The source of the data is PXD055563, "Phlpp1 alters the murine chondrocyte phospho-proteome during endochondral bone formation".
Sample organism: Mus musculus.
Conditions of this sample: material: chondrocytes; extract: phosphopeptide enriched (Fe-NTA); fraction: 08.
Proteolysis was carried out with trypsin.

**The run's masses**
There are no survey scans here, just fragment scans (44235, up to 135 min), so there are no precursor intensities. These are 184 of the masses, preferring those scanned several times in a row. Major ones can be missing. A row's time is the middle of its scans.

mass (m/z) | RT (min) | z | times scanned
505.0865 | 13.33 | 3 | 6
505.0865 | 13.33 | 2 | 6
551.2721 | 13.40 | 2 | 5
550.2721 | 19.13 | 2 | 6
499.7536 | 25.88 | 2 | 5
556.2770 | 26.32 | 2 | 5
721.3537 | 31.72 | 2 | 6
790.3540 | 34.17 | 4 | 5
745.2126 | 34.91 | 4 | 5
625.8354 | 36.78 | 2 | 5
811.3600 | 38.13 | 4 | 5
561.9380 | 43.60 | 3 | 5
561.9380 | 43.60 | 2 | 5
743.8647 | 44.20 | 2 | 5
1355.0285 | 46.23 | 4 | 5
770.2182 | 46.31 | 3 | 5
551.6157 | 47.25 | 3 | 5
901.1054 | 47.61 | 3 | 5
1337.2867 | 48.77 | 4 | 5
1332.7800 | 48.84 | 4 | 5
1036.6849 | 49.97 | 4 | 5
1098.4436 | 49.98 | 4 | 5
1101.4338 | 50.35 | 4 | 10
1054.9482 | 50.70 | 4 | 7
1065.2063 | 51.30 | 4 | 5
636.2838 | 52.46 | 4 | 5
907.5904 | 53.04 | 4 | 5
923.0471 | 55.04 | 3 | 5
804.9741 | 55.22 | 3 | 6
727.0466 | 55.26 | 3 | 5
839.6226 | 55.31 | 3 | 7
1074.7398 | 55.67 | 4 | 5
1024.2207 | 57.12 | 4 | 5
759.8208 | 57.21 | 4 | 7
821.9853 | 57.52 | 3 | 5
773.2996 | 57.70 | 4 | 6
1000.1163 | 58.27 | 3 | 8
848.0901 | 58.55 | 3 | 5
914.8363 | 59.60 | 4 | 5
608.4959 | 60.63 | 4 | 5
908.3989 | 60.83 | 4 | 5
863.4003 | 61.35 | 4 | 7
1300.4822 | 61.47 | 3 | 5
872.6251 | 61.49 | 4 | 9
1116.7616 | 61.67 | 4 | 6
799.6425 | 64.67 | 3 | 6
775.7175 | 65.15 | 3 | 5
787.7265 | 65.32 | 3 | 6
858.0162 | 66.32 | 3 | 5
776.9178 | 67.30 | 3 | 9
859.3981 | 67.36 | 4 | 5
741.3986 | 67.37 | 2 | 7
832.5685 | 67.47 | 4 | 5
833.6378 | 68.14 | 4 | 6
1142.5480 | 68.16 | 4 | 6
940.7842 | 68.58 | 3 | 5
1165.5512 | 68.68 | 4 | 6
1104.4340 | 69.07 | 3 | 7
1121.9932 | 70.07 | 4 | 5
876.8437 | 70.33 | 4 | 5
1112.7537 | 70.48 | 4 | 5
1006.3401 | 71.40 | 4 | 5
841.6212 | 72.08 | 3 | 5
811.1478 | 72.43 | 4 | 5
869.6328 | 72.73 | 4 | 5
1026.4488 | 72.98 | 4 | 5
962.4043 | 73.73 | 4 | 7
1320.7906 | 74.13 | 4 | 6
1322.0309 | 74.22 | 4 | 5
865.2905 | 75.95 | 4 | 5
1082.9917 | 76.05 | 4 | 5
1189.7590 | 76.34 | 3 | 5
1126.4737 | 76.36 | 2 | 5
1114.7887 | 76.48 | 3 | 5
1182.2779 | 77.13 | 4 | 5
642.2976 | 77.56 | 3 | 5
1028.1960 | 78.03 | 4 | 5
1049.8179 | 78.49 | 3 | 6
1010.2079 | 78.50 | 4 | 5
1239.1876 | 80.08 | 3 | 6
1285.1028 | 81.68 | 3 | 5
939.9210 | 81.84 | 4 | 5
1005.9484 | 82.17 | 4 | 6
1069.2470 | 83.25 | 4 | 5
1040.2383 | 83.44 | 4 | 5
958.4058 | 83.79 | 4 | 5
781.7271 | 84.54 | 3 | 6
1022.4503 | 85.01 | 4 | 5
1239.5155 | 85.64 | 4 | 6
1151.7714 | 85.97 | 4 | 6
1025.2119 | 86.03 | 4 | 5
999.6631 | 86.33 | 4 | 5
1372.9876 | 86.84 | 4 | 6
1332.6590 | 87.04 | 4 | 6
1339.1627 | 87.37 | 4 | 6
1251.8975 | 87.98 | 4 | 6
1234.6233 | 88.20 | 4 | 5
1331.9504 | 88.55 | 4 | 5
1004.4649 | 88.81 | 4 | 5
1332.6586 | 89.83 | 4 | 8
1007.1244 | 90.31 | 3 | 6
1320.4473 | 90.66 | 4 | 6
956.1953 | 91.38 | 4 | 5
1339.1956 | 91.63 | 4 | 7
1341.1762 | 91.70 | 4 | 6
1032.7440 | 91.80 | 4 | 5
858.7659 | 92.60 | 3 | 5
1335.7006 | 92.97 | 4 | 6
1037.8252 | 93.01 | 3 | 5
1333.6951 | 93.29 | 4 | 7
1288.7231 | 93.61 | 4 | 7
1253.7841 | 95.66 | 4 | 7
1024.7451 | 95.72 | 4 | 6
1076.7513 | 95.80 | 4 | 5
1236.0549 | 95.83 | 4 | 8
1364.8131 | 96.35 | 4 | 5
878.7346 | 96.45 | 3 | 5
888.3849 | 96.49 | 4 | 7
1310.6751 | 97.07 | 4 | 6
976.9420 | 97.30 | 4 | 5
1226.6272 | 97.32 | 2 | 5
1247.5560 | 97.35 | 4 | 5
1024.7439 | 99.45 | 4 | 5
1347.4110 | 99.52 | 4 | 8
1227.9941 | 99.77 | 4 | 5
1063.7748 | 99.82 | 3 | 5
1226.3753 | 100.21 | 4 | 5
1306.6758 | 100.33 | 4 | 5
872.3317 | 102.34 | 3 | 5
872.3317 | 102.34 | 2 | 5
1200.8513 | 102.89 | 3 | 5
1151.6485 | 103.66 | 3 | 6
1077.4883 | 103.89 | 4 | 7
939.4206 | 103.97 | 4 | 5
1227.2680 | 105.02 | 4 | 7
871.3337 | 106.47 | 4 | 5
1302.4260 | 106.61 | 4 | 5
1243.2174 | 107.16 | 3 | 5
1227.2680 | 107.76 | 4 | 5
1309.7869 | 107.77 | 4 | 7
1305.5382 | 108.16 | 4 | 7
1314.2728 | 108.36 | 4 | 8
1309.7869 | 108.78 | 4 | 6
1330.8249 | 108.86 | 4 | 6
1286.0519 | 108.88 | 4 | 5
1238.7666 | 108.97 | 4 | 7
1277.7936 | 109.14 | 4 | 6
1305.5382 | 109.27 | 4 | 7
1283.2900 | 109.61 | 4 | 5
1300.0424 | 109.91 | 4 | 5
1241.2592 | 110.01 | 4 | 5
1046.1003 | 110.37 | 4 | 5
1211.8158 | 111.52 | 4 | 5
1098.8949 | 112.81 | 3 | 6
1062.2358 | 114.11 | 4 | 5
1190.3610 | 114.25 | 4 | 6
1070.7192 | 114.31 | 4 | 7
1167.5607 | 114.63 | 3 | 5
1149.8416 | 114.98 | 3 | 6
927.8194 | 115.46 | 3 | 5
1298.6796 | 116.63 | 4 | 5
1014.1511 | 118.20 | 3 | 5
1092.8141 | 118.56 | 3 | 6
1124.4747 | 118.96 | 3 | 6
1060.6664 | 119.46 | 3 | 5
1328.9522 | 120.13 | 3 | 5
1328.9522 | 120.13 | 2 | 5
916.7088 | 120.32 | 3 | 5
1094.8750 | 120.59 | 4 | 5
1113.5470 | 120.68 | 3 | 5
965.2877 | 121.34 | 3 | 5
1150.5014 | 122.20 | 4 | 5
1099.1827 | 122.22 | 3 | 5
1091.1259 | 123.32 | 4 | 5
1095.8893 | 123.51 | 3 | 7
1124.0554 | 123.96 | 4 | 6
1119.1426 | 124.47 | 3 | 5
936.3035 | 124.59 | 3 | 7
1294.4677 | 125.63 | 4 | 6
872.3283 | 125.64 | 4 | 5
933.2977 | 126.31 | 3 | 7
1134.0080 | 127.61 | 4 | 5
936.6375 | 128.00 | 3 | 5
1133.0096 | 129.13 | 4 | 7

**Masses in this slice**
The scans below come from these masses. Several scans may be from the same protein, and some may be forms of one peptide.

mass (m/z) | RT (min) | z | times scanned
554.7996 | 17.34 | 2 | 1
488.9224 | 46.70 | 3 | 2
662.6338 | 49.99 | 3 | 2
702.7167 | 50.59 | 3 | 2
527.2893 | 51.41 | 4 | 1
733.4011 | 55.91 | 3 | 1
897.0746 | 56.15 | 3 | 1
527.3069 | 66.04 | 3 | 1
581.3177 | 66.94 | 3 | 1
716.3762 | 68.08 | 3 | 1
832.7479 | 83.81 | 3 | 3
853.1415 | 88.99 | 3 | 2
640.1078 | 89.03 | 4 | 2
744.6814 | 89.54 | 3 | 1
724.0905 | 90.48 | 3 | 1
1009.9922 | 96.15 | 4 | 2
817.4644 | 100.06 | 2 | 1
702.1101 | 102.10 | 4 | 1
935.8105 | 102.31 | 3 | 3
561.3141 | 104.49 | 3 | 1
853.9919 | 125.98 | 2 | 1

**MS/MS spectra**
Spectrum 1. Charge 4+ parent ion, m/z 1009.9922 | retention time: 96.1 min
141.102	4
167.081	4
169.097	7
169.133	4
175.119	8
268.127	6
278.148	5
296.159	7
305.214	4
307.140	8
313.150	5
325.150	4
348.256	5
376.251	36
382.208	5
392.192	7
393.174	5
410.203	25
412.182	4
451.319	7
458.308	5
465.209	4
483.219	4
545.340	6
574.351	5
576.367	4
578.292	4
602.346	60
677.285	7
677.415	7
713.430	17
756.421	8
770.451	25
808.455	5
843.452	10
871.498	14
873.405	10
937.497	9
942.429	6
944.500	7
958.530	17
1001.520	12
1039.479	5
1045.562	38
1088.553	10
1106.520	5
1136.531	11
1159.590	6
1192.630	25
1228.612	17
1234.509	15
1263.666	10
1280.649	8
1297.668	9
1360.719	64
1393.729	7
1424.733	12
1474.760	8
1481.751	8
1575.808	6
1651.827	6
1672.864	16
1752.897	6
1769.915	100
Annotated peaks: y(1) (175.12); y(4) (458.31); y(5) (545.34); y(7) (713.43); y(8) (770.45); y(9) (871.50); y(10) (958.53); y(11) (1045.56); y(12) (1192.63); y(13) (1263.67); y(14) (1360.72); y(15) (1474.76); y(16) (1575.81); y(17) (1672.86); y(18) (1769.92); b(1) (376.25); b(3) (602.35); b(5) (756.42); b(6) (843.45); b(7) (944.50); b(8) (1001.52); b(9) (1088.55); b(10) (1159.59); y(18)-NH3 (1752.90); b(11)-H3PO4 (1228.61); b(13)-H3PO4 (1424.73); b(14)-H3PO4 (1481.75); a(1) (348.26); a(3) (574.35); internal-AP-CO (141.10); internal-AP (169.10); internal-PPT-H2O (278.15); internal-PPT (296.16); internal-PTN (313.15); internal-AFSS (393.17); internal-PPTN (410.20); internal-PPTNPA (578.29); cleaved tag (305.21)
Top hit: [+304.2071]-APEPGSTGSAS[+79.9663]PVGSTPSTGSAPPTNPAFSSTGPASGLLR
ID confidence: 98%
Could also be: none found
Source protein: FH1/FH2 domain-containing protein 1 (Fhod1, Q6P9Q4)

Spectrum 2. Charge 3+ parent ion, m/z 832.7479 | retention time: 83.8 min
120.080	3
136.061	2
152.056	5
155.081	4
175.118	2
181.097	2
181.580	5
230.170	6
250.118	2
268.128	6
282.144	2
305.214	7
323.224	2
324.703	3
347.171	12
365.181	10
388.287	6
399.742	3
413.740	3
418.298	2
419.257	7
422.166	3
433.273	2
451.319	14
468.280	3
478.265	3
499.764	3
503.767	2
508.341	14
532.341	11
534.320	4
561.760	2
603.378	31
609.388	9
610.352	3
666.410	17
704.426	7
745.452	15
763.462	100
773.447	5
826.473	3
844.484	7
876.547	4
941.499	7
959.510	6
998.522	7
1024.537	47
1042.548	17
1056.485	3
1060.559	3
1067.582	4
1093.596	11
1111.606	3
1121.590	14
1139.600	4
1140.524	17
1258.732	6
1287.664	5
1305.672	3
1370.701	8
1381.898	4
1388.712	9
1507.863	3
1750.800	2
Annotated peaks: y(1) (451.32); y(2) (508.34); y(3) (609.39); y(4) (666.41); y(5) (763.46); y(6) (876.55); y(10) (1258.73); b(1) (419.26); b(2) (532.34); b(3) (603.38); b(4) (704.43); y(4)-H2O++ (324.70); y(5)-H2O (745.45); b(5)-H3PO4 (773.45); b(6)-H3PO4 (844.48); b(7)-H3PO4 (959.51); b(8)-H3PO4 (1140.52); internal-PG (155.08); internal-PPS (282.14); cleaved tag (305.21)
Top hit: [+304.2071]-NLATS[+79.9663]ADT[+79.9663]PPSTIPGTGK[+304.2071]
ID confidence: 85%
Could also be: [+304.2071]-NLATS[+79.9663]ADTPPS[+79.9663]TIPGTGK[+304.2071] - 5%
Localization is not certain.
Source protein: Serine/threonine-protein kinase SMG1 (Smg1, Q8BKX6)

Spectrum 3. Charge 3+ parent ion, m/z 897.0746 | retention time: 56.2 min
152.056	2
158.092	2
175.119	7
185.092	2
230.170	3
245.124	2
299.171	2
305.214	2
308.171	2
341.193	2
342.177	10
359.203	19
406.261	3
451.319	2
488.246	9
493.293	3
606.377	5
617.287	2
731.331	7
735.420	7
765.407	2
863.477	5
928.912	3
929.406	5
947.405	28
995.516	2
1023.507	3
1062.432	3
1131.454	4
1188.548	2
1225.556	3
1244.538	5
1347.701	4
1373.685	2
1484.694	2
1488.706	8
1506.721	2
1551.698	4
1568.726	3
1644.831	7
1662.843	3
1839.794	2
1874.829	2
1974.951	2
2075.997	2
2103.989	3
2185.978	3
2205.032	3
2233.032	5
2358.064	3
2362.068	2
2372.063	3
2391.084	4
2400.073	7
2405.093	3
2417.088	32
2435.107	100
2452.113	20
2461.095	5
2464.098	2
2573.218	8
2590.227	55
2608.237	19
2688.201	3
Annotated peaks: y(1) (175.12); y(3) (359.20); y(4) (488.25); y(5) (617.29); y(6) (731.33); y(8) (947.41); y(9) (1062.43); b(1) (406.26); b(2) (493.29); b(3) (606.38); b(4) (735.42); b(5) (863.48); b(6) (1023.51); b(9) (1347.70); y(1)-NH3 (158.09); y(2)-NH3 (245.12); y(3)-H2O (341.19); y(3)-NH3 (342.18); y(10)-H3PO4 (1131.45); y(11)-H3PO4 (1244.54); y(14)-H3PO4 (1568.73); y(16)-H3PO4++ (928.91); y(19)-H3PO4 (2185.98); b(11)-H3PO4++ (765.41); b(12)-H3PO4 (1644.83); b(15)-H3PO4 (1974.95); b(16)-H3PO4 (2103.99); b(17)-H3PO4 (2233.03); a(6) (995.52); internal-PS (185.09); cleaved tag (305.21); y(16)-H3PO4++ isotope (929.41)
Top hit: [+304.2071]-TSLEQC[+57.0215]PARLS[+79.9663]DSENEEPSR
ID confidence: 99%
Could also be: none found
Source protein: E3 ubiquitin-protein ligase RNF169 (Rnf169, E9Q7F2)

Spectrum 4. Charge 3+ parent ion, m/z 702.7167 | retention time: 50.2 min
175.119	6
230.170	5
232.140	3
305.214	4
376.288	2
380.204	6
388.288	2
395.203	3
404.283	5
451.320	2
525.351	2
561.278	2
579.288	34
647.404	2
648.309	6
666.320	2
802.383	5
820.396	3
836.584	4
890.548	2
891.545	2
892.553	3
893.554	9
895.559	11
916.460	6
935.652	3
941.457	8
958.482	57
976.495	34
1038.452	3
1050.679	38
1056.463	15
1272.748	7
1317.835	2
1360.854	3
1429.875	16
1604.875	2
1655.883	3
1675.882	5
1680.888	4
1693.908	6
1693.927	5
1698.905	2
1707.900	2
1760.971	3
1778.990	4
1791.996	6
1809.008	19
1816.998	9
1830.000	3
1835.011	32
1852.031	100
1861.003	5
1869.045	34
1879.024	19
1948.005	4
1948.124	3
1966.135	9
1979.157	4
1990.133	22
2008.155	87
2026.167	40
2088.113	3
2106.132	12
Annotated peaks: y(1) (175.12); y(2) (232.14); y(3) (395.20); y(5) (579.29); y(9) (1056.46); b(1) (404.28); b(2) (836.58); b(3) (935.65); b(4) (1050.68); b(7) (1360.85); y(5)-H2O (561.28); y(6)-H3PO4 (648.31); y(9)-H3PO4 (958.48); y(9)-H2O (1038.45); y(12)-H3PO4 (1604.88); b(8)-H3PO4 (1429.88); b(10)-H2O (1693.93); a(1) (376.29); precursor (2106.13); internal-K[+304.2071]VD (647.40); cleaved tag (305.21)
Top hit: [+304.2071]-VK[+304.2071]VDGPRS[+79.9663]PSYGR
ID confidence: 99%
Could also be: none found
Source protein: Serine/arginine-rich splicing factor 1 (Srsf1, Q6PDM2)

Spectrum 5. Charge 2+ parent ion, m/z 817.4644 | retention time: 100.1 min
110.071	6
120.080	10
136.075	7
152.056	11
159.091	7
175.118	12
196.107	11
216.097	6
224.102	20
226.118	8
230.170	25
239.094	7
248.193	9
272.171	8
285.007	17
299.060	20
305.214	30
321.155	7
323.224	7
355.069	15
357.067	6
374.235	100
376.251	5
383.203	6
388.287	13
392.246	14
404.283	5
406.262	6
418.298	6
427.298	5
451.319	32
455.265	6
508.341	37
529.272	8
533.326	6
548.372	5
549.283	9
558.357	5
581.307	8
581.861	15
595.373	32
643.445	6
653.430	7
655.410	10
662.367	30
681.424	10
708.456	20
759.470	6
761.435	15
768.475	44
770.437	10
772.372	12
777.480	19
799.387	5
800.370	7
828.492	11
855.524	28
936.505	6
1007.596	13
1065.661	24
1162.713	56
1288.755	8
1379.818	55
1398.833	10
Annotated peaks: y(1) (451.32); y(2) (508.34); y(3) (595.37); y(4) (708.46); y(5) (855.52); y(7) (1065.66); y(8) (1162.71); y(8)++ (581.86); b(4)-H3PO4 (681.42); b(5)-H3PO4 (828.49); precursor-H3PO4++ (768.48); internal-PPIF (455.27); imm(F) (120.08); cleaved tag (305.21)
Top hit: [+304.2071]-S[+79.9663]PPIFLSGK[+304.2071]
ID confidence: 99%
Could also be: none found
Source protein: General transcription factor II-I (Gtf2i, Q3UHU8)

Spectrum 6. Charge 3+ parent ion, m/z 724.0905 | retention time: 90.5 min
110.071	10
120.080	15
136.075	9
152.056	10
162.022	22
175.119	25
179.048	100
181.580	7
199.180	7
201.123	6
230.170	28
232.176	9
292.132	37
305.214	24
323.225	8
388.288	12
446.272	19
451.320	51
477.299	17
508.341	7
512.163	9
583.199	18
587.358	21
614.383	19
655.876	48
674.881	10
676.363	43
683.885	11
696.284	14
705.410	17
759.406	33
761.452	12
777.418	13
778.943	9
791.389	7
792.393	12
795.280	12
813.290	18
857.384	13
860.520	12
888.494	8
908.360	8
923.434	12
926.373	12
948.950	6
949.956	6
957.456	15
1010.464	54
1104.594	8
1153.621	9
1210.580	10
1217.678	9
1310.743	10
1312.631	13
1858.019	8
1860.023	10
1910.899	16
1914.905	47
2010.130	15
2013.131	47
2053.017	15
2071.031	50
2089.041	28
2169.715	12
Annotated peaks: y(1) (451.32); y(2) (614.38); y(3) (761.45); y(4) (860.52); y(6) (1104.59); y(7) (1217.68); b(3)++ (477.30); b(6) (1310.74); b(6)++ (655.88); b(7)++ (705.41); b(8)++ (778.94); imm(F) (120.08); imm(Y) (136.08); cleaved tag (305.21)
Top hit: [+304.2071]-TK[+304.2071]DIEDVFYK[+304.2071]
ID confidence: 99%
Could also be: none found
Source protein: Serine/arginine-rich splicing factor 1 (Srsf1, Q6PDM2)

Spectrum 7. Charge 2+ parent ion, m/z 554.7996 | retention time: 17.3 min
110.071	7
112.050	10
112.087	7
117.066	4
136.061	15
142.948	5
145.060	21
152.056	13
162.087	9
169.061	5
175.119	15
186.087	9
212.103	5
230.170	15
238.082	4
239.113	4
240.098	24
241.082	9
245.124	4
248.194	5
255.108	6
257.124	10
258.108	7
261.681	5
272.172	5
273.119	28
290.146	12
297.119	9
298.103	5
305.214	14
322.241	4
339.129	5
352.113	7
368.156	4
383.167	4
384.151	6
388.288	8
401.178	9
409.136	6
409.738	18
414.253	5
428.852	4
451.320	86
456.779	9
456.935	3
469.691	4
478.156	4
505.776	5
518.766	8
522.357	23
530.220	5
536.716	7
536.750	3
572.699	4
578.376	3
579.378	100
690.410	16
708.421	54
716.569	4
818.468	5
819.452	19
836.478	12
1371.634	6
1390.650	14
Annotated peaks: y(1) (451.32); y(2) (522.36); y(3) (579.38); y(4) (708.42); y(5) (836.48); b(2) (145.06); b(3) (273.12); b(4) (401.18); b(5) (530.22); y(4)-H2O (690.41); y(5)-H2O (818.47); y(5)-NH3 (819.45); y(5)-H2O++ (409.74); b(3)-H2O (255.11); b(4)-H2O (383.17); b(4)-NH3 (384.15); a(2) (117.07); a(3) (245.12); internal-GQ (186.09); internal-QE-H2O (240.10); internal-QQ (257.12); internal-QE (258.11); cleaved tag (305.21)
Top hit: SGQQEGAK[+304.2071]
ID confidence: 99%
Could also be: none found
Source protein: Aldehyde dehydrogenase, mitochondrial (Aldh2, P47738)

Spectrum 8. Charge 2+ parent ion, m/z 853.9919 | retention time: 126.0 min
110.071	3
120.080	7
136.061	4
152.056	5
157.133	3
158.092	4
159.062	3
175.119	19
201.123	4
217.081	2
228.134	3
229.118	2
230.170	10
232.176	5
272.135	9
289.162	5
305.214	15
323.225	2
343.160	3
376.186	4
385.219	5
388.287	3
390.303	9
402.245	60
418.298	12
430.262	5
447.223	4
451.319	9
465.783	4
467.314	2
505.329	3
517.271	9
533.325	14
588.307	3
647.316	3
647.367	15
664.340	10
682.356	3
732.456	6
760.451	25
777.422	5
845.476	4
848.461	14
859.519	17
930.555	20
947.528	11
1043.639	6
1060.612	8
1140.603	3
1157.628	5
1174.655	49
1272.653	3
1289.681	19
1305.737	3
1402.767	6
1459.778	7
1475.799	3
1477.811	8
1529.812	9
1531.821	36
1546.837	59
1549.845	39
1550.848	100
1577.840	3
Annotated peaks: y(1) (175.12); y(2) (289.16); y(3) (402.25); y(4) (517.27); y(5) (664.34); y(6) (777.42); y(7) (848.46); y(8) (947.53); y(9) (1060.61); y(10) (1174.66); y(11) (1289.68); b(1) (418.30); b(2) (533.33); b(3) (647.37); b(4) (760.45); b(5) (859.52); b(6) (930.56); b(7) (1043.64); b(9) (1305.74); y(1)-NH3 (158.09); y(2)-NH3 (272.14); y(3)-NH3 (385.22); y(5)-NH3 (647.32); y(10)-NH3 (1157.63); y(11)-NH3 (1272.65); a(1) (390.30); a(2) (505.33); a(4) (732.46); precursor-NH3++ (845.48); internal-DI-CO (201.12); internal-NL (228.13); internal-DI (229.12); internal-DNL (343.16); internal-IFD (376.19); internal-AIFD (447.22); imm(F) (120.08); cleaved tag (305.21)
Top hit: [+304.2071]-LDNLVAIFDINR
ID confidence: 99%
Could also be: none found
Source protein: Transketolase (Tkt, P40142)

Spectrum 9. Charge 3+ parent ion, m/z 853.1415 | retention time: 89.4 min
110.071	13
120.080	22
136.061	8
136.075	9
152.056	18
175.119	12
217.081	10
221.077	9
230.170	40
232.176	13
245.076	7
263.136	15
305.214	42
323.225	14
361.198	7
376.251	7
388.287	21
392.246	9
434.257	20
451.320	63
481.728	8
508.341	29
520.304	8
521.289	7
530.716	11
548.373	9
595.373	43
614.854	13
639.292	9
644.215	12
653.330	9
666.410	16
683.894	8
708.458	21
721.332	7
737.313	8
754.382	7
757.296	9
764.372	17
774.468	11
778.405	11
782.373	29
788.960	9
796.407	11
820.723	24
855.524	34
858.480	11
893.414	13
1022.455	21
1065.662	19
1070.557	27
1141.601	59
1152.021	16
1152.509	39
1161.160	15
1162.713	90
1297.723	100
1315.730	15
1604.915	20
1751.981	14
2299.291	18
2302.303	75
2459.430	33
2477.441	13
Relative to scan 5, this peptide measures about 923.49 Da heavier. Shared peaks include that scan's y(1), y(2), y(3), y(4), y(5), y(7) and y(8).
Annotated peaks: y(1) (451.32); y(2) (508.34); y(3) (595.37); y(4) (708.46); y(5) (855.52); y(7) (1065.66); y(8) (1162.71); b(1) (434.26); b(2) (521.29); b(5) (796.41); b(6)++ (614.85); b(7)-H3PO4 (1297.72); b(10)-H3PO4 (1604.92); b(11)-H3PO4 (1751.98); imm(F) (120.08); cleaved tag (305.21)
Top hit: [+304.2071]-ESTSSK[+304.2071]S[+79.9663]PPIFLSGK[+304.2071]
ID confidence: 98%
Could also be: none found
Source protein: General transcription factor II-I (Gtf2i, Q3UHU8)

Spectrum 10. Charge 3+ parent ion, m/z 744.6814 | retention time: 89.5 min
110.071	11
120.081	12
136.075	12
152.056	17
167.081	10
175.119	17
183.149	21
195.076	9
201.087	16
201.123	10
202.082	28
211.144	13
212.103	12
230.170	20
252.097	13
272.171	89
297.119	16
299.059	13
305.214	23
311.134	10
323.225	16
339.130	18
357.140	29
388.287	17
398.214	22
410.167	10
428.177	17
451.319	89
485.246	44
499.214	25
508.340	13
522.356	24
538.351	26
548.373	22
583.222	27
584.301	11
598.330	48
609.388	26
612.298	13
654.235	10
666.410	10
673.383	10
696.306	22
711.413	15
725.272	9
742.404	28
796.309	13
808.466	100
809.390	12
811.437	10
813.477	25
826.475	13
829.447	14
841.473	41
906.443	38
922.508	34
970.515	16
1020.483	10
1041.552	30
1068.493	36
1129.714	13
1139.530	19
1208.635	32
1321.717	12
Annotated peaks: y(1) (175.12); y(2) (272.17); y(5) (583.22); y(6) (696.31); y(7) (809.39); y(8) (906.44); y(9) (1020.48); b(2) (201.09); y(4)-H3PO4 (398.21); y(5)-H3PO4 (485.25); y(6)-H3PO4 (598.33); y(7)-H3PO4 (711.41); y(8)-H3PO4 (808.47); y(9)-H3PO4 (922.51); y(12)-H3PO4 (1208.64); y(13)-H3PO4 (1321.72); b(3)-H2O (297.12); b(7)-NH3 (654.24); b(8)-NH3 (725.27); b(9)-NH3 (796.31); internal-PL-CO (183.15); internal-LS (201.12); internal-SN (202.08); internal-PL (211.14); internal-NP (212.10); internal-PGSD (357.14); internal-PGSDA (428.18); internal-PGSDAA (499.21)
Top hit: [+42.0106]-ASNPGSDAALGTQNPLLSGS[+79.9663]PR
ID confidence: 98%
Could also be: none found
Source protein: EF-hand calcium-binding domain-containing protein 7 (Efcab7, Q8VDY4)

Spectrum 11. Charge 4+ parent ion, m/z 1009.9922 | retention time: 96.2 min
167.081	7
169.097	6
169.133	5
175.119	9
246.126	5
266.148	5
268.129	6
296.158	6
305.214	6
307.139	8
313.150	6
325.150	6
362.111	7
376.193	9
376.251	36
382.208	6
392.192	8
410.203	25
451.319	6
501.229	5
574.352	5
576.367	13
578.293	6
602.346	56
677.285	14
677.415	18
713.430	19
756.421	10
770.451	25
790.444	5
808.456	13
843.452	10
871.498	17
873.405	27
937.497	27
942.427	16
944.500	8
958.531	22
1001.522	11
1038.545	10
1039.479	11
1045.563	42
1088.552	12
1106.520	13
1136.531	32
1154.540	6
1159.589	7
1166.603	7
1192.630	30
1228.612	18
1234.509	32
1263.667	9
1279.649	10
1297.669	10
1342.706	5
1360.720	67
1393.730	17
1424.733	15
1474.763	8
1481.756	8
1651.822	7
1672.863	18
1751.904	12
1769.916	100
Same precursor as scan 1 and at about the same time. Recurring here: scan 1's y(10), y(11), y(12), y(13), y(14), y(15), y(17) and y(18).
Annotated peaks: y(1) (175.12); y(7) (713.43); y(8) (770.45); y(9) (871.50); y(10) (958.53); y(11) (1045.56); y(12) (1192.63); y(13) (1263.67); y(14) (1360.72); y(15) (1474.76); y(17) (1672.86); y(18) (1769.92); b(1) (376.25); b(3) (602.35); b(5) (756.42); b(6) (843.45); b(7) (944.50); b(8) (1001.52); b(9) (1088.55); b(10) (1159.59); y(14)-H2O (1342.71); y(18)-H2O (1751.90); b(11)-H3PO4 (1228.61); b(13)-H3PO4 (1424.73); b(14)-H3PO4 (1481.76); a(3) (574.35); internal-AP (169.10); internal-APP (266.15); internal-PPT (296.16); internal-PTN (313.15); internal-PPTN (410.20); internal-PSTGSA (501.23); internal-PPTNPA (578.29); cleaved tag (305.21)
Top hit: [+304.2071]-APEPGSTGSAS[+79.9663]PVGSTPSTGSAPPTNPAFSSTGPASGLLR
ID confidence: 98%
Could also be: none found
Source protein: FH1/FH2 domain-containing protein 1 (Fhod1, Q6P9Q4)

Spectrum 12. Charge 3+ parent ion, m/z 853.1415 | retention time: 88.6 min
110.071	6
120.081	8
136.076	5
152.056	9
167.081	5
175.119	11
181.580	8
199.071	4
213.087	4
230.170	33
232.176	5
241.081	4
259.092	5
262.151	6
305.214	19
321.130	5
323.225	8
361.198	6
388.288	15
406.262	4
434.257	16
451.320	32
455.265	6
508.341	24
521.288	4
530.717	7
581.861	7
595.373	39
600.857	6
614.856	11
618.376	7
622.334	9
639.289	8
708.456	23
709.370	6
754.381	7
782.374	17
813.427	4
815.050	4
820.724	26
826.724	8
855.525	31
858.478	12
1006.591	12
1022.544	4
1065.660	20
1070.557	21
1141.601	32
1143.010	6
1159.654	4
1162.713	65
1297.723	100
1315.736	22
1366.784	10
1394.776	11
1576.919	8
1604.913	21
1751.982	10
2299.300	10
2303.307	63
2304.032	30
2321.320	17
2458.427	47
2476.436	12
The same precursor as scan 9. Recurring here: that scan's b(6)++, y(1), y(2), y(3), y(4), y(5), y(7) and y(8).
Annotated peaks: y(1) (451.32); y(2) (508.34); y(3) (595.37); y(4) (708.46); y(5) (855.53); y(7) (1065.66); y(8) (1162.71); y(8)++ (581.86); b(1) (434.26); b(2) (521.29); b(3) (622.33); b(4) (709.37); b(6)++ (614.86); b(7)-H3PO4 (1297.72); b(8)-H3PO4 (1394.78); b(10)-H3PO4 (1604.91); b(11)-H3PO4 (1751.98); a(1) (406.26); internal-PPIF (455.27); imm(F) (120.08); cleaved tag (305.21)
Top hit: [+304.2071]-ESTSSK[+304.2071]S[+79.9663]PPIFLSGK[+304.2071]
ID confidence: 95%
Could also be: none found
Source protein: General transcription factor II-I (Gtf2i, Q3UHU8)

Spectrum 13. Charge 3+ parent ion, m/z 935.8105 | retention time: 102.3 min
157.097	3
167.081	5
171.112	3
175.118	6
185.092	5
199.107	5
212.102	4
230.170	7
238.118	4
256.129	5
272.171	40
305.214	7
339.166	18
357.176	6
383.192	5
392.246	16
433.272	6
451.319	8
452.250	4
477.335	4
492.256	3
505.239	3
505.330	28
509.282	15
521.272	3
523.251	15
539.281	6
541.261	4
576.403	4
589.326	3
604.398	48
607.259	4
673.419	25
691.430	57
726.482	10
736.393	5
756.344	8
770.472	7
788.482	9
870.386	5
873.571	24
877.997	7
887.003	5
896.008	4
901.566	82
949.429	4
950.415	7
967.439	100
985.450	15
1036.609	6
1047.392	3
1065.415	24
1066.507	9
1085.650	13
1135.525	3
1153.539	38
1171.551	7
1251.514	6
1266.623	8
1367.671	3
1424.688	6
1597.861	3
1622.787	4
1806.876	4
Annotated peaks: y(1) (175.12); y(2) (272.17); y(5) (607.26); y(9) (1065.42); y(11) (1251.51); b(1) (392.25); b(2) (505.33); b(3) (604.40); b(4) (691.43); b(5) (788.48); b(6) (901.57); b(8) (1085.65); y(5)-H3PO4 (509.28); y(7)-H3PO4 (756.34); y(8)-H3PO4 (870.39); y(9)-H3PO4 (967.44); y(10)-H3PO4 (1066.51); y(11)-H3PO4 (1153.54); y(12)-H3PO4 (1266.62); y(13)-H3PO4 (1367.67); y(14)-H3PO4 (1424.69); y(16)-H3PO4 (1622.79); y(18)-H3PO4 (1806.88); b(4)-H2O (673.42); b(5)-H2O (770.47); a(2) (477.34); a(3) (576.40); a(6) (873.57); internal-SP-CO (157.10); internal-SP-H2O (167.08); internal-PT-CO (171.11); internal-SP (185.09); internal-PT (199.11); internal-PN (212.10); internal-PTG-H2O (238.12); internal-PTG (256.13); internal-PTGT (357.18); internal-PSPT (383.19); internal-PSPTGT (541.26); cleaved tag (305.21)
Top hit: [+304.2071]-SLVSPIPSPTGTISVPNSC[+57.0215]PAS[+79.9663]PR
ID confidence: 99%
Could also be: none found
Source protein: Forkhead box protein K1 (Foxk1, P42128)

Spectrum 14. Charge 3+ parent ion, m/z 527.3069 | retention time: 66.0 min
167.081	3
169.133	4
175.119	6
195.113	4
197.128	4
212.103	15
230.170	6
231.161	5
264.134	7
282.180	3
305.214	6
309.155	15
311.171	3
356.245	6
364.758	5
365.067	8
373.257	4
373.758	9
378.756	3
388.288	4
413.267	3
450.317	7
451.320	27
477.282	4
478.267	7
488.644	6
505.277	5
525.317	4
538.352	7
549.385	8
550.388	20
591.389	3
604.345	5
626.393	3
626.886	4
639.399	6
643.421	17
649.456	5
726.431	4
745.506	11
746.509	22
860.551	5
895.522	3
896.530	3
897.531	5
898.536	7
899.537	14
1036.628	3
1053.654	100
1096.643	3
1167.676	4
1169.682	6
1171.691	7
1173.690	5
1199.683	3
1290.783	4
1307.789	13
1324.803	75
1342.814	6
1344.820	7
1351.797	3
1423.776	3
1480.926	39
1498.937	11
Annotated peaks: y(1) (451.32); y(2) (538.35); y(3) (639.40); y(4) (726.43); b(1)++ (231.16); b(3)-H3PO4 (643.42); b(4)-H3PO4++ (378.76); cleaved tag (305.21)
Top hit: [+304.2071]-RLS[+79.9663]LSTSK[+304.2071]
ID confidence: 90%
Could also be: none found
Source protein: Delta-1-pyrroline-5-carboxylate synthase (Aldh18a1, Q9Z110)

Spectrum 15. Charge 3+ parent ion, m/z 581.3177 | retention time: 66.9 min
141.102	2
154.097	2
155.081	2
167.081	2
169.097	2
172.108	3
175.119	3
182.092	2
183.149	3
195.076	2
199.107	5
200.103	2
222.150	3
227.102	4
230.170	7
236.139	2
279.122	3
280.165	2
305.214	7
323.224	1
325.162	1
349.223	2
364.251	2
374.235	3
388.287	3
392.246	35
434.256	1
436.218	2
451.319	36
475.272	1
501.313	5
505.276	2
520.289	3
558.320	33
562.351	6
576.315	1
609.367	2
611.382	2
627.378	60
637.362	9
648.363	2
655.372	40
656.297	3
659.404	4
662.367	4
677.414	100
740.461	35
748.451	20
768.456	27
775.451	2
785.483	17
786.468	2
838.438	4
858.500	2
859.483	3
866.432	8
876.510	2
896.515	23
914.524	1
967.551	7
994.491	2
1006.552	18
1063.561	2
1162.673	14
Annotated peaks: y(1) (451.32); y(3) (677.41); y(4) (748.45); y(5) (876.51); b(1) (392.25); b(3) (656.30); b(5) (866.43); b(6) (994.49); y(2)-H2O (562.35); y(3)-H2O (659.40); y(5)-H2O (858.50); y(5)-NH3 (859.48); b(3)-H3PO4 (558.32); b(4)-H3PO4 (655.37); b(5)-H3PO4 (768.46); b(6)-H3PO4 (896.52); b(7)-H3PO4 (967.55); a(1) (364.25); a(5) (838.44); internal-AP-CO (141.10); internal-AP (169.10); internal-QA-CO (172.11); internal-PE-CO (199.11); internal-QA (200.10); internal-PE (227.10); cleaved tag (305.21)
Top hit: [+304.2071]-SPS[+79.9663]PLQAPEK[+304.2071]
ID confidence: 99%
Could also be: none found
Source protein: Protein EFR3 homolog B (Efr3b, Q6ZQ18)

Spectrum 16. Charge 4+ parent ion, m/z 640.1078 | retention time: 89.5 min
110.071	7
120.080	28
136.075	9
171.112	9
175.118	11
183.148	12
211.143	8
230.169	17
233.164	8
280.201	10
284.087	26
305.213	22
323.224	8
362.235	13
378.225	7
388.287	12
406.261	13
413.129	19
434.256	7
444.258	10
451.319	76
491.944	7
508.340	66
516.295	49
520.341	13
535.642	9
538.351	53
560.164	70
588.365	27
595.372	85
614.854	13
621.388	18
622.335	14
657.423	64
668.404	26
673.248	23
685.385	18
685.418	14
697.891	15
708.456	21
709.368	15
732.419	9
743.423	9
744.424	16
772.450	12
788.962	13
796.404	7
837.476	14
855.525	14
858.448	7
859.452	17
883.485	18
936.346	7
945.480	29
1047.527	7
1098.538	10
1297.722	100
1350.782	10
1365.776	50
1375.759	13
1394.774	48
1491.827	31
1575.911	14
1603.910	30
The same neutral mass as scan 9, at another charge and at about the same time. Recurring here: scan 9's b(1), b(5), b(6)++, y(1), y(2), y(3), y(4) and y(5).
Annotated peaks: y(1) (451.32); y(2) (508.34); y(3) (595.37); y(4) (708.46); y(5) (855.53); b(1) (434.26); b(3) (622.34); b(4) (709.37); b(5) (796.40); b(6)++ (614.85); b(7)-H3PO4 (1297.72); b(8)-H3PO4 (1394.77); b(8)-H3PO4++ (697.89); b(9)-H3PO4 (1491.83); a(1) (406.26); imm(F) (120.08); cleaved tag (305.21)
Top hit: [+304.2071]-ESTSSK[+304.2071]S[+79.9663]PPIFLSGK[+304.2071]
ID confidence: 99%
Could also be: none found
Source protein: General transcription factor II-I (Gtf2i, Q3UHU8)

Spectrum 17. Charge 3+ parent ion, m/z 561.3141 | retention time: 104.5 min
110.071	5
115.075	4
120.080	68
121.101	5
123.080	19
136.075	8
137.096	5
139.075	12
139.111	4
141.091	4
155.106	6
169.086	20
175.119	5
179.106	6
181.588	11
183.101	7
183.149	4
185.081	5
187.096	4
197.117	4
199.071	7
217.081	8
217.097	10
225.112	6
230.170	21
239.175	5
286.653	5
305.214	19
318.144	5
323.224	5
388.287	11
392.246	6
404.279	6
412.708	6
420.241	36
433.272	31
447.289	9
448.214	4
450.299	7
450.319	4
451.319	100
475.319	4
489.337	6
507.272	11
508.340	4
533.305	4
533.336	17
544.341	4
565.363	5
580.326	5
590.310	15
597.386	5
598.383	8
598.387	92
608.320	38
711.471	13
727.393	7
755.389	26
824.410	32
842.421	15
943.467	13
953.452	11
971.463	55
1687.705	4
Annotated peaks: y(1) (451.32); y(2) (598.39); y(3) (711.47); b(1) (420.24); b(2) (507.27); b(3) (608.32); b(4) (755.39); b(5) (842.42); b(6) (971.46); b(3)-H2O (590.31); b(5)-H2O (824.41); b(6)-H2O (953.45); a(1) (392.25); a(3) (580.33); a(4) (727.39); a(6) (943.47); internal-SE-H2O (199.07); internal-SE (217.08); imm(F) (120.08); cleaved tag (305.21)
Top hit: [+304.2071]-N[+0.9840]STFSELFK[+304.2071]
ID confidence: 99%
Could also be: none found
Source protein: Transketolase (Tkt, P40142)

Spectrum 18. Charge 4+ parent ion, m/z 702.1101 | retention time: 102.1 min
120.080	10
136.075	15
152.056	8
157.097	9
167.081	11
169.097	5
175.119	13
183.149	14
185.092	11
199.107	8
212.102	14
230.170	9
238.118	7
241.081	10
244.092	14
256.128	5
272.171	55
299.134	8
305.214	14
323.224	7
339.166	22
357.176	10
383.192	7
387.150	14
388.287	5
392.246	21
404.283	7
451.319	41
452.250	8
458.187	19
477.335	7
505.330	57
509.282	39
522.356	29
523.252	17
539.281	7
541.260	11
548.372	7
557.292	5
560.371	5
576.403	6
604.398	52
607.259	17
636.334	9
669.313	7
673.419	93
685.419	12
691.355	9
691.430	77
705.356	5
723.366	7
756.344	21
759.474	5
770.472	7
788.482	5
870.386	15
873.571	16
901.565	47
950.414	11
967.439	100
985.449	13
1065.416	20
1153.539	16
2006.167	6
Same neutral mass as scan 13, in a different charge state and at about the same time. Shared peaks include that scan's b(3), b(4), b(5), b(6), y(1), y(2), y(5) and y(9).
Annotated peaks: y(1) (175.12); y(2) (272.17); y(5) (607.26); y(9) (1065.42); b(1) (392.25); b(2) (505.33); b(3) (604.40); b(4) (691.43); b(5) (788.48); b(6) (901.57); y(5)-H3PO4 (509.28); y(6)-H3PO4 (669.31); y(7)-H3PO4 (756.34); y(8)-H3PO4 (870.39); y(9)-H3PO4 (967.44); y(11)-H3PO4 (1153.54); b(4)-H2O (673.42); b(5)-H2O (770.47); a(2) (477.34); a(3) (576.40); a(6) (873.57); internal-SP-CO (157.10); internal-SP-H2O (167.08); internal-PA (169.10); internal-SP (185.09); internal-PT (199.11); internal-PN (212.10); internal-PTG-H2O (238.12); internal-PTG (256.13); internal-PNS (299.13); internal-PTGT (357.18); internal-PSPT (383.19); internal-PSPTGT (541.26); internal-PTGTIS (557.29); cleaved tag (305.21)
Top hit: [+304.2071]-SLVSPIPSPTGTISVPNSC[+57.0215]PAS[+79.9663]PR
ID confidence: 99%
Could also be: none found
Source protein: Forkhead box protein K1 (Foxk1, P42128)

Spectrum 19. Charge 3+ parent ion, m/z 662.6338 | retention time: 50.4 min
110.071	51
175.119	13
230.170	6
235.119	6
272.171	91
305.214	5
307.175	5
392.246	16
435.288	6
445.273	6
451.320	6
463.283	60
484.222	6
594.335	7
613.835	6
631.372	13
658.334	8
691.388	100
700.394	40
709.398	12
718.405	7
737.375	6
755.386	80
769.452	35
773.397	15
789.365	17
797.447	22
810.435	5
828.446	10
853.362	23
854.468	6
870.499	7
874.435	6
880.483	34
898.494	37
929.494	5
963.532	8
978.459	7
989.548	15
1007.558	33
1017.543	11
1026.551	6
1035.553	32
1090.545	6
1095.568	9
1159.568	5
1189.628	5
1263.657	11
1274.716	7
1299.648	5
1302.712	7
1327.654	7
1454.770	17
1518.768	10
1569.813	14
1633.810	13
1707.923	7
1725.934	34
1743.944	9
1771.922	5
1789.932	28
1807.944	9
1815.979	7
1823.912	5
Annotated peaks: y(1) (175.12); y(2) (272.17); y(7) (853.36); b(1) (392.25); b(2) (463.28); b(4) (631.37); y(6)-H3PO4 (658.33); y(7)-H3PO4 (755.39); y(7)-CH4SO (789.37); y(10)-H3PO4 (1090.55); b(2)-H2O (445.27); b(5)-H3PO4 (700.39); b(6)-H3PO4 (797.45); b(7)-H3PO4 (898.49); b(7)-H2O (978.46); b(8)-H3PO4 (1035.55); b(10)-H3PO4 (1189.63); b(11)-H3PO4 (1302.71); a(2) (435.29); internal-HP (235.12); imm(H) (110.07); cleaved tag (305.21)
Top hit: [+304.2071]-SAPAS[+79.9663]PTHPGLM[+15.9949]S[+79.9663]PR
ID confidence: 98%
Could also be: none found
Source protein: Forkhead box protein K1 (Foxk1, P42128)

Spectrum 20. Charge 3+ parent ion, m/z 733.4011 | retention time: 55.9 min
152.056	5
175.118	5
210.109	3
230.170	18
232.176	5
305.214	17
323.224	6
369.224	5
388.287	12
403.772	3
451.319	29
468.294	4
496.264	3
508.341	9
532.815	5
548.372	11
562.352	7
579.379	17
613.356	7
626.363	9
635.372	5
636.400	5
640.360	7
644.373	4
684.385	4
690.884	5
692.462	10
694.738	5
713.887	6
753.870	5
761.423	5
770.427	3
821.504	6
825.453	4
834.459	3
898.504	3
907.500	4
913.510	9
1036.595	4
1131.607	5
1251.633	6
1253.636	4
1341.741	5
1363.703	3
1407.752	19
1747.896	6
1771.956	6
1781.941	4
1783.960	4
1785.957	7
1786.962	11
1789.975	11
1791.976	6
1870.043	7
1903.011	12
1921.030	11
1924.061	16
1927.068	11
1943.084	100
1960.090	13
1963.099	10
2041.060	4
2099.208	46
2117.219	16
Annotated peaks: y(1) (451.32); y(2) (579.38); y(3) (692.46); y(4) (821.50); y(6) (1036.60); b(7)++ (753.87); y(2)-NH3 (562.35); y(9)-H3PO4 (1363.70); b(2)-H3PO4++ (403.77); b(3)-H3PO4++ (468.29); b(4)-H3PO4++ (532.82); b(6)-H3PO4++ (640.36); b(8)-H3PO4++ (761.42); b(9)-H3PO4++ (825.45); cleaved tag (305.21)
Top hit: [+304.2071]-K[+304.2071]S[+79.9663]EESQEIQK[+304.2071]
ID confidence: 99%
Could also be: none found
Source protein: Rho-associated protein kinase 2 (Rock2, P70336)

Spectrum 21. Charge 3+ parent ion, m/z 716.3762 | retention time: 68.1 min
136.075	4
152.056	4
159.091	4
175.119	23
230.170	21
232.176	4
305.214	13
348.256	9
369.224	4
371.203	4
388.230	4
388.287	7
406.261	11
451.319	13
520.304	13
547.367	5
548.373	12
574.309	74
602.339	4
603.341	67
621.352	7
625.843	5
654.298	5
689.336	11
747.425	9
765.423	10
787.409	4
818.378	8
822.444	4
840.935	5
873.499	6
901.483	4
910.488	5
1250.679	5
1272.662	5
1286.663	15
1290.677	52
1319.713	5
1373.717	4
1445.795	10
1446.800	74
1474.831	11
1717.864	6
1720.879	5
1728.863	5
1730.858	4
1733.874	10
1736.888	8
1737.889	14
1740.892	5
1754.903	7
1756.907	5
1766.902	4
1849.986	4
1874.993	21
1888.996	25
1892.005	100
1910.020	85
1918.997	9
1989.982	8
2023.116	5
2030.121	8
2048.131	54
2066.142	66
Annotated peaks: y(1) (175.12); y(3) (388.23); y(4) (574.31); y(5) (689.34); y(6) (818.38); y(7) (1250.68); y(7)++ (625.84); y(9) (1446.80); b(1) (406.26); b(2) (520.30); b(8)++ (787.41); y(3)-NH3 (371.20); y(10)-H3PO4++ (765.42); y(11)-H3PO4++ (822.44); b(3)-H3PO4 (603.34); internal-PVK[+304.2071]ED (873.50); imm(W) (159.09); cleaved tag (305.21)
Top hit: [+304.2071]-TNT[+79.9663]PVK[+304.2071]EDWNVR
ID confidence: 99%
Could also be: none found
Source protein: General transcription factor II-I (Gtf2i, Q3UHU8)

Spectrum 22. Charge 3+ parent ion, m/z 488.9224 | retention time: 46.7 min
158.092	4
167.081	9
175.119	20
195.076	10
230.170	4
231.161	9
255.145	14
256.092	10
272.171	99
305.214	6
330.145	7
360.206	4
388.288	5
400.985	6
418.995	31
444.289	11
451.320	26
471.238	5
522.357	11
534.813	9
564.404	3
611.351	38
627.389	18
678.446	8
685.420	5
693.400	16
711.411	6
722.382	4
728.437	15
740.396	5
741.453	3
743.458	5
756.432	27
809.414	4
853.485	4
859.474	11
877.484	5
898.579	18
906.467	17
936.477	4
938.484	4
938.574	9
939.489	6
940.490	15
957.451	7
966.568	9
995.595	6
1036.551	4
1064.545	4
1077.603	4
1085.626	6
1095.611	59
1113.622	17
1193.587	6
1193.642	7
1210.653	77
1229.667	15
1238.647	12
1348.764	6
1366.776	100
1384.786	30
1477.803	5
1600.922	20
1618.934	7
Annotated peaks: y(1) (175.12); y(2) (272.17); y(5) (611.35); y(6) (740.40); b(1)++ (231.16); b(6) (1064.55); b(7) (1193.59); y(1)-NH3 (158.09); y(2)-NH3 (255.15); y(6)-H2O (722.38); y(7)-H3PO4 (809.41); y(8)-H3PO4 (906.47); b(3)-H3PO4 (627.39); b(4)-H3PO4 (756.43); b(5)-H3PO4 (853.49); b(6)-H3PO4 (966.57); b(7)-H3PO4 (1095.61); a(6) (1036.55); cleaved tag (305.21)
Top hit: [+304.2071]-RPS[+79.9663]EPLEPR
ID confidence: 99%
Could also be: none found
Source protein: Isoform 2 of Protein RUFY3 (Rufy3, Q9D394-2) (or a close relative)

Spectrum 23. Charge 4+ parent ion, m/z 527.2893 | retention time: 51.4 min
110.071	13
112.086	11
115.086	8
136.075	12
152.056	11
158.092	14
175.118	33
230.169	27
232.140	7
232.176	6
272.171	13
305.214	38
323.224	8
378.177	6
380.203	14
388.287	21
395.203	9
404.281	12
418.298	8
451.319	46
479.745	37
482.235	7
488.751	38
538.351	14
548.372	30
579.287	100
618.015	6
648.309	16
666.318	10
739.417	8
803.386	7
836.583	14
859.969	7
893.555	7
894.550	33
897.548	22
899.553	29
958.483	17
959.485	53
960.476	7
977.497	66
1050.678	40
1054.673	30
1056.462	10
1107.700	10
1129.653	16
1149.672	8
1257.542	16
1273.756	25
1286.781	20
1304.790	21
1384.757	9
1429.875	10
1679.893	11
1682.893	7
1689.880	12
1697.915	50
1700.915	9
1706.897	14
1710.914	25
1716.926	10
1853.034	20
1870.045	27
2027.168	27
The same neutral mass as scan 4, in a different charge state. The peaks in common include scan 4's b(1), b(2), b(4), y(1), y(2), y(3), y(5) and y(9).
Annotated peaks: y(1) (175.12); y(2) (232.14); y(3) (395.20); y(4) (482.24); y(5) (579.29); y(9) (1056.46); b(1) (404.28); b(2) (836.58); b(4) (1050.68); b(5) (1107.70); y(1)-NH3 (158.09); y(3)-NH3 (378.18); y(6)-H3PO4 (648.31); y(9)-H3PO4 (958.48); y(9)-H3PO4++ (479.75); b(8)-H3PO4 (1429.88); imm(R-NH3) (112.09); imm(Y) (136.08); cleaved tag (305.21)
Top hit: [+304.2071]-VK[+304.2071]VDGPRS[+79.9663]PSYGR
ID confidence: 99%
Could also be: none found
Source protein: Serine/arginine-rich splicing factor 1 (Srsf1, Q6PDM2)

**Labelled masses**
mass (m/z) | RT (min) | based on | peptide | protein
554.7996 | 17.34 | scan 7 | SGQQEGAK[+304.2071] | Aldh2
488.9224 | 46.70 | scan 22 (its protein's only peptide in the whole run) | [+304.2071]-RPS[+79.9663]EPLEPR | Rufy3 (or a close relative) (rests on one peptide)
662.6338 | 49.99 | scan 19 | [+304.2071]-SAPAS[+79.9663]PTHPGLM[+15.9949]S[+79.9663]PR | Foxk1
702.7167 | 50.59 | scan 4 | [+304.2071]-VK[+304.2071]VDGPRS[+79.9663]PSYGR | Srsf1
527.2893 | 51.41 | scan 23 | [+304.2071]-VK[+304.2071]VDGPRS[+79.9663]PSYGR | Srsf1
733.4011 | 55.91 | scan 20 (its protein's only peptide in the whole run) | [+304.2071]-K[+304.2071]S[+79.9663]EESQEIQK[+304.2071] | Rock2 (rests on one peptide)
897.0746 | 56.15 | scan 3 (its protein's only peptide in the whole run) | [+304.2071]-TSLEQC[+57.0215]PARLS[+79.9663]DSENEEPSR | Rnf169 (rests on one peptide)
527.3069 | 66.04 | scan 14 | [+304.2071]-RLS[+79.9663]LSTSK[+304.2071] | Aldh18a1
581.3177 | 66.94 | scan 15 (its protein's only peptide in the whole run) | [+304.2071]-SPS[+79.9663]PLQAPEK[+304.2071] | Efr3b (rests on one peptide)
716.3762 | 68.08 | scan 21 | [+304.2071]-TNT[+79.9663]PVK[+304.2071]EDWNVR | Gtf2i
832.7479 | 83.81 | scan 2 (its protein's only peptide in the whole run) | [+304.2071]-NLATS[+79.9663]ADT[+79.9663]PPSTIPGTGK[+304.2071] (site uncertain) | Smg1 (rests on one peptide)
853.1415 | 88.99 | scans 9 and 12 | [+304.2071]-ESTSSK[+304.2071]S[+79.9663]PPIFLSGK[+304.2071] | Gtf2i
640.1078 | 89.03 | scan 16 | [+304.2071]-ESTSSK[+304.2071]S[+79.9663]PPIFLSGK[+304.2071] | Gtf2i
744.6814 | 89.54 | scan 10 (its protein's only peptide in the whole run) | [+42.0106]-ASNPGSDAALGTQNPLLSGS[+79.9663]PR | Efcab7 (rests on one peptide)
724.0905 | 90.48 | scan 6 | [+304.2071]-TK[+304.2071]DIEDVFYK[+304.2071] | Srsf1
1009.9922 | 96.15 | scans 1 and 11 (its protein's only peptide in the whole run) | [+304.2071]-APEPGSTGSAS[+79.9663]PVGSTPSTGSAPPTNPAFSSTGPASGLLR | Fhod1 (rests on one peptide)
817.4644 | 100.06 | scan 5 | [+304.2071]-S[+79.9663]PPIFLSGK[+304.2071] | Gtf2i
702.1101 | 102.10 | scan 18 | [+304.2071]-SLVSPIPSPTGTISVPNSC[+57.0215]PAS[+79.9663]PR | Foxk1
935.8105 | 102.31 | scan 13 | [+304.2071]-SLVSPIPSPTGTISVPNSC[+57.0215]PAS[+79.9663]PR | Foxk1
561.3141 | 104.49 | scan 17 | [+304.2071]-N[+0.9840]STFSELFK[+304.2071] | Tkt
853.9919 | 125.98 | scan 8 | [+304.2071]-LDNLVAIFDINR | Tkt

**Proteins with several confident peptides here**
- Scans 4, 6 and 23: 2 peptides of Serine/arginine-rich splicing factor 1 (Srsf1, Q6PDM2). These scans cover residues 29-38 and 192-204 of its 248 residues.
- Scans 5, 9, 12, 16 and 21: 3 peptides of General transcription factor II-I (Gtf2i, Q3UHU8). These scans cover residues 516-527 and 777-791 of its 962 residues.
- Scans 8 and 17: 2 peptides of Transketolase (Tkt, P40142). These scans cover residues 175-186 and 344-352 of its 623 residues.
- Scans 13, 18 and 19: 2 peptides of Forkhead box protein K1 (Foxk1, P42128). These scans cover residues 222-245 and 402-416 of its 719 residues.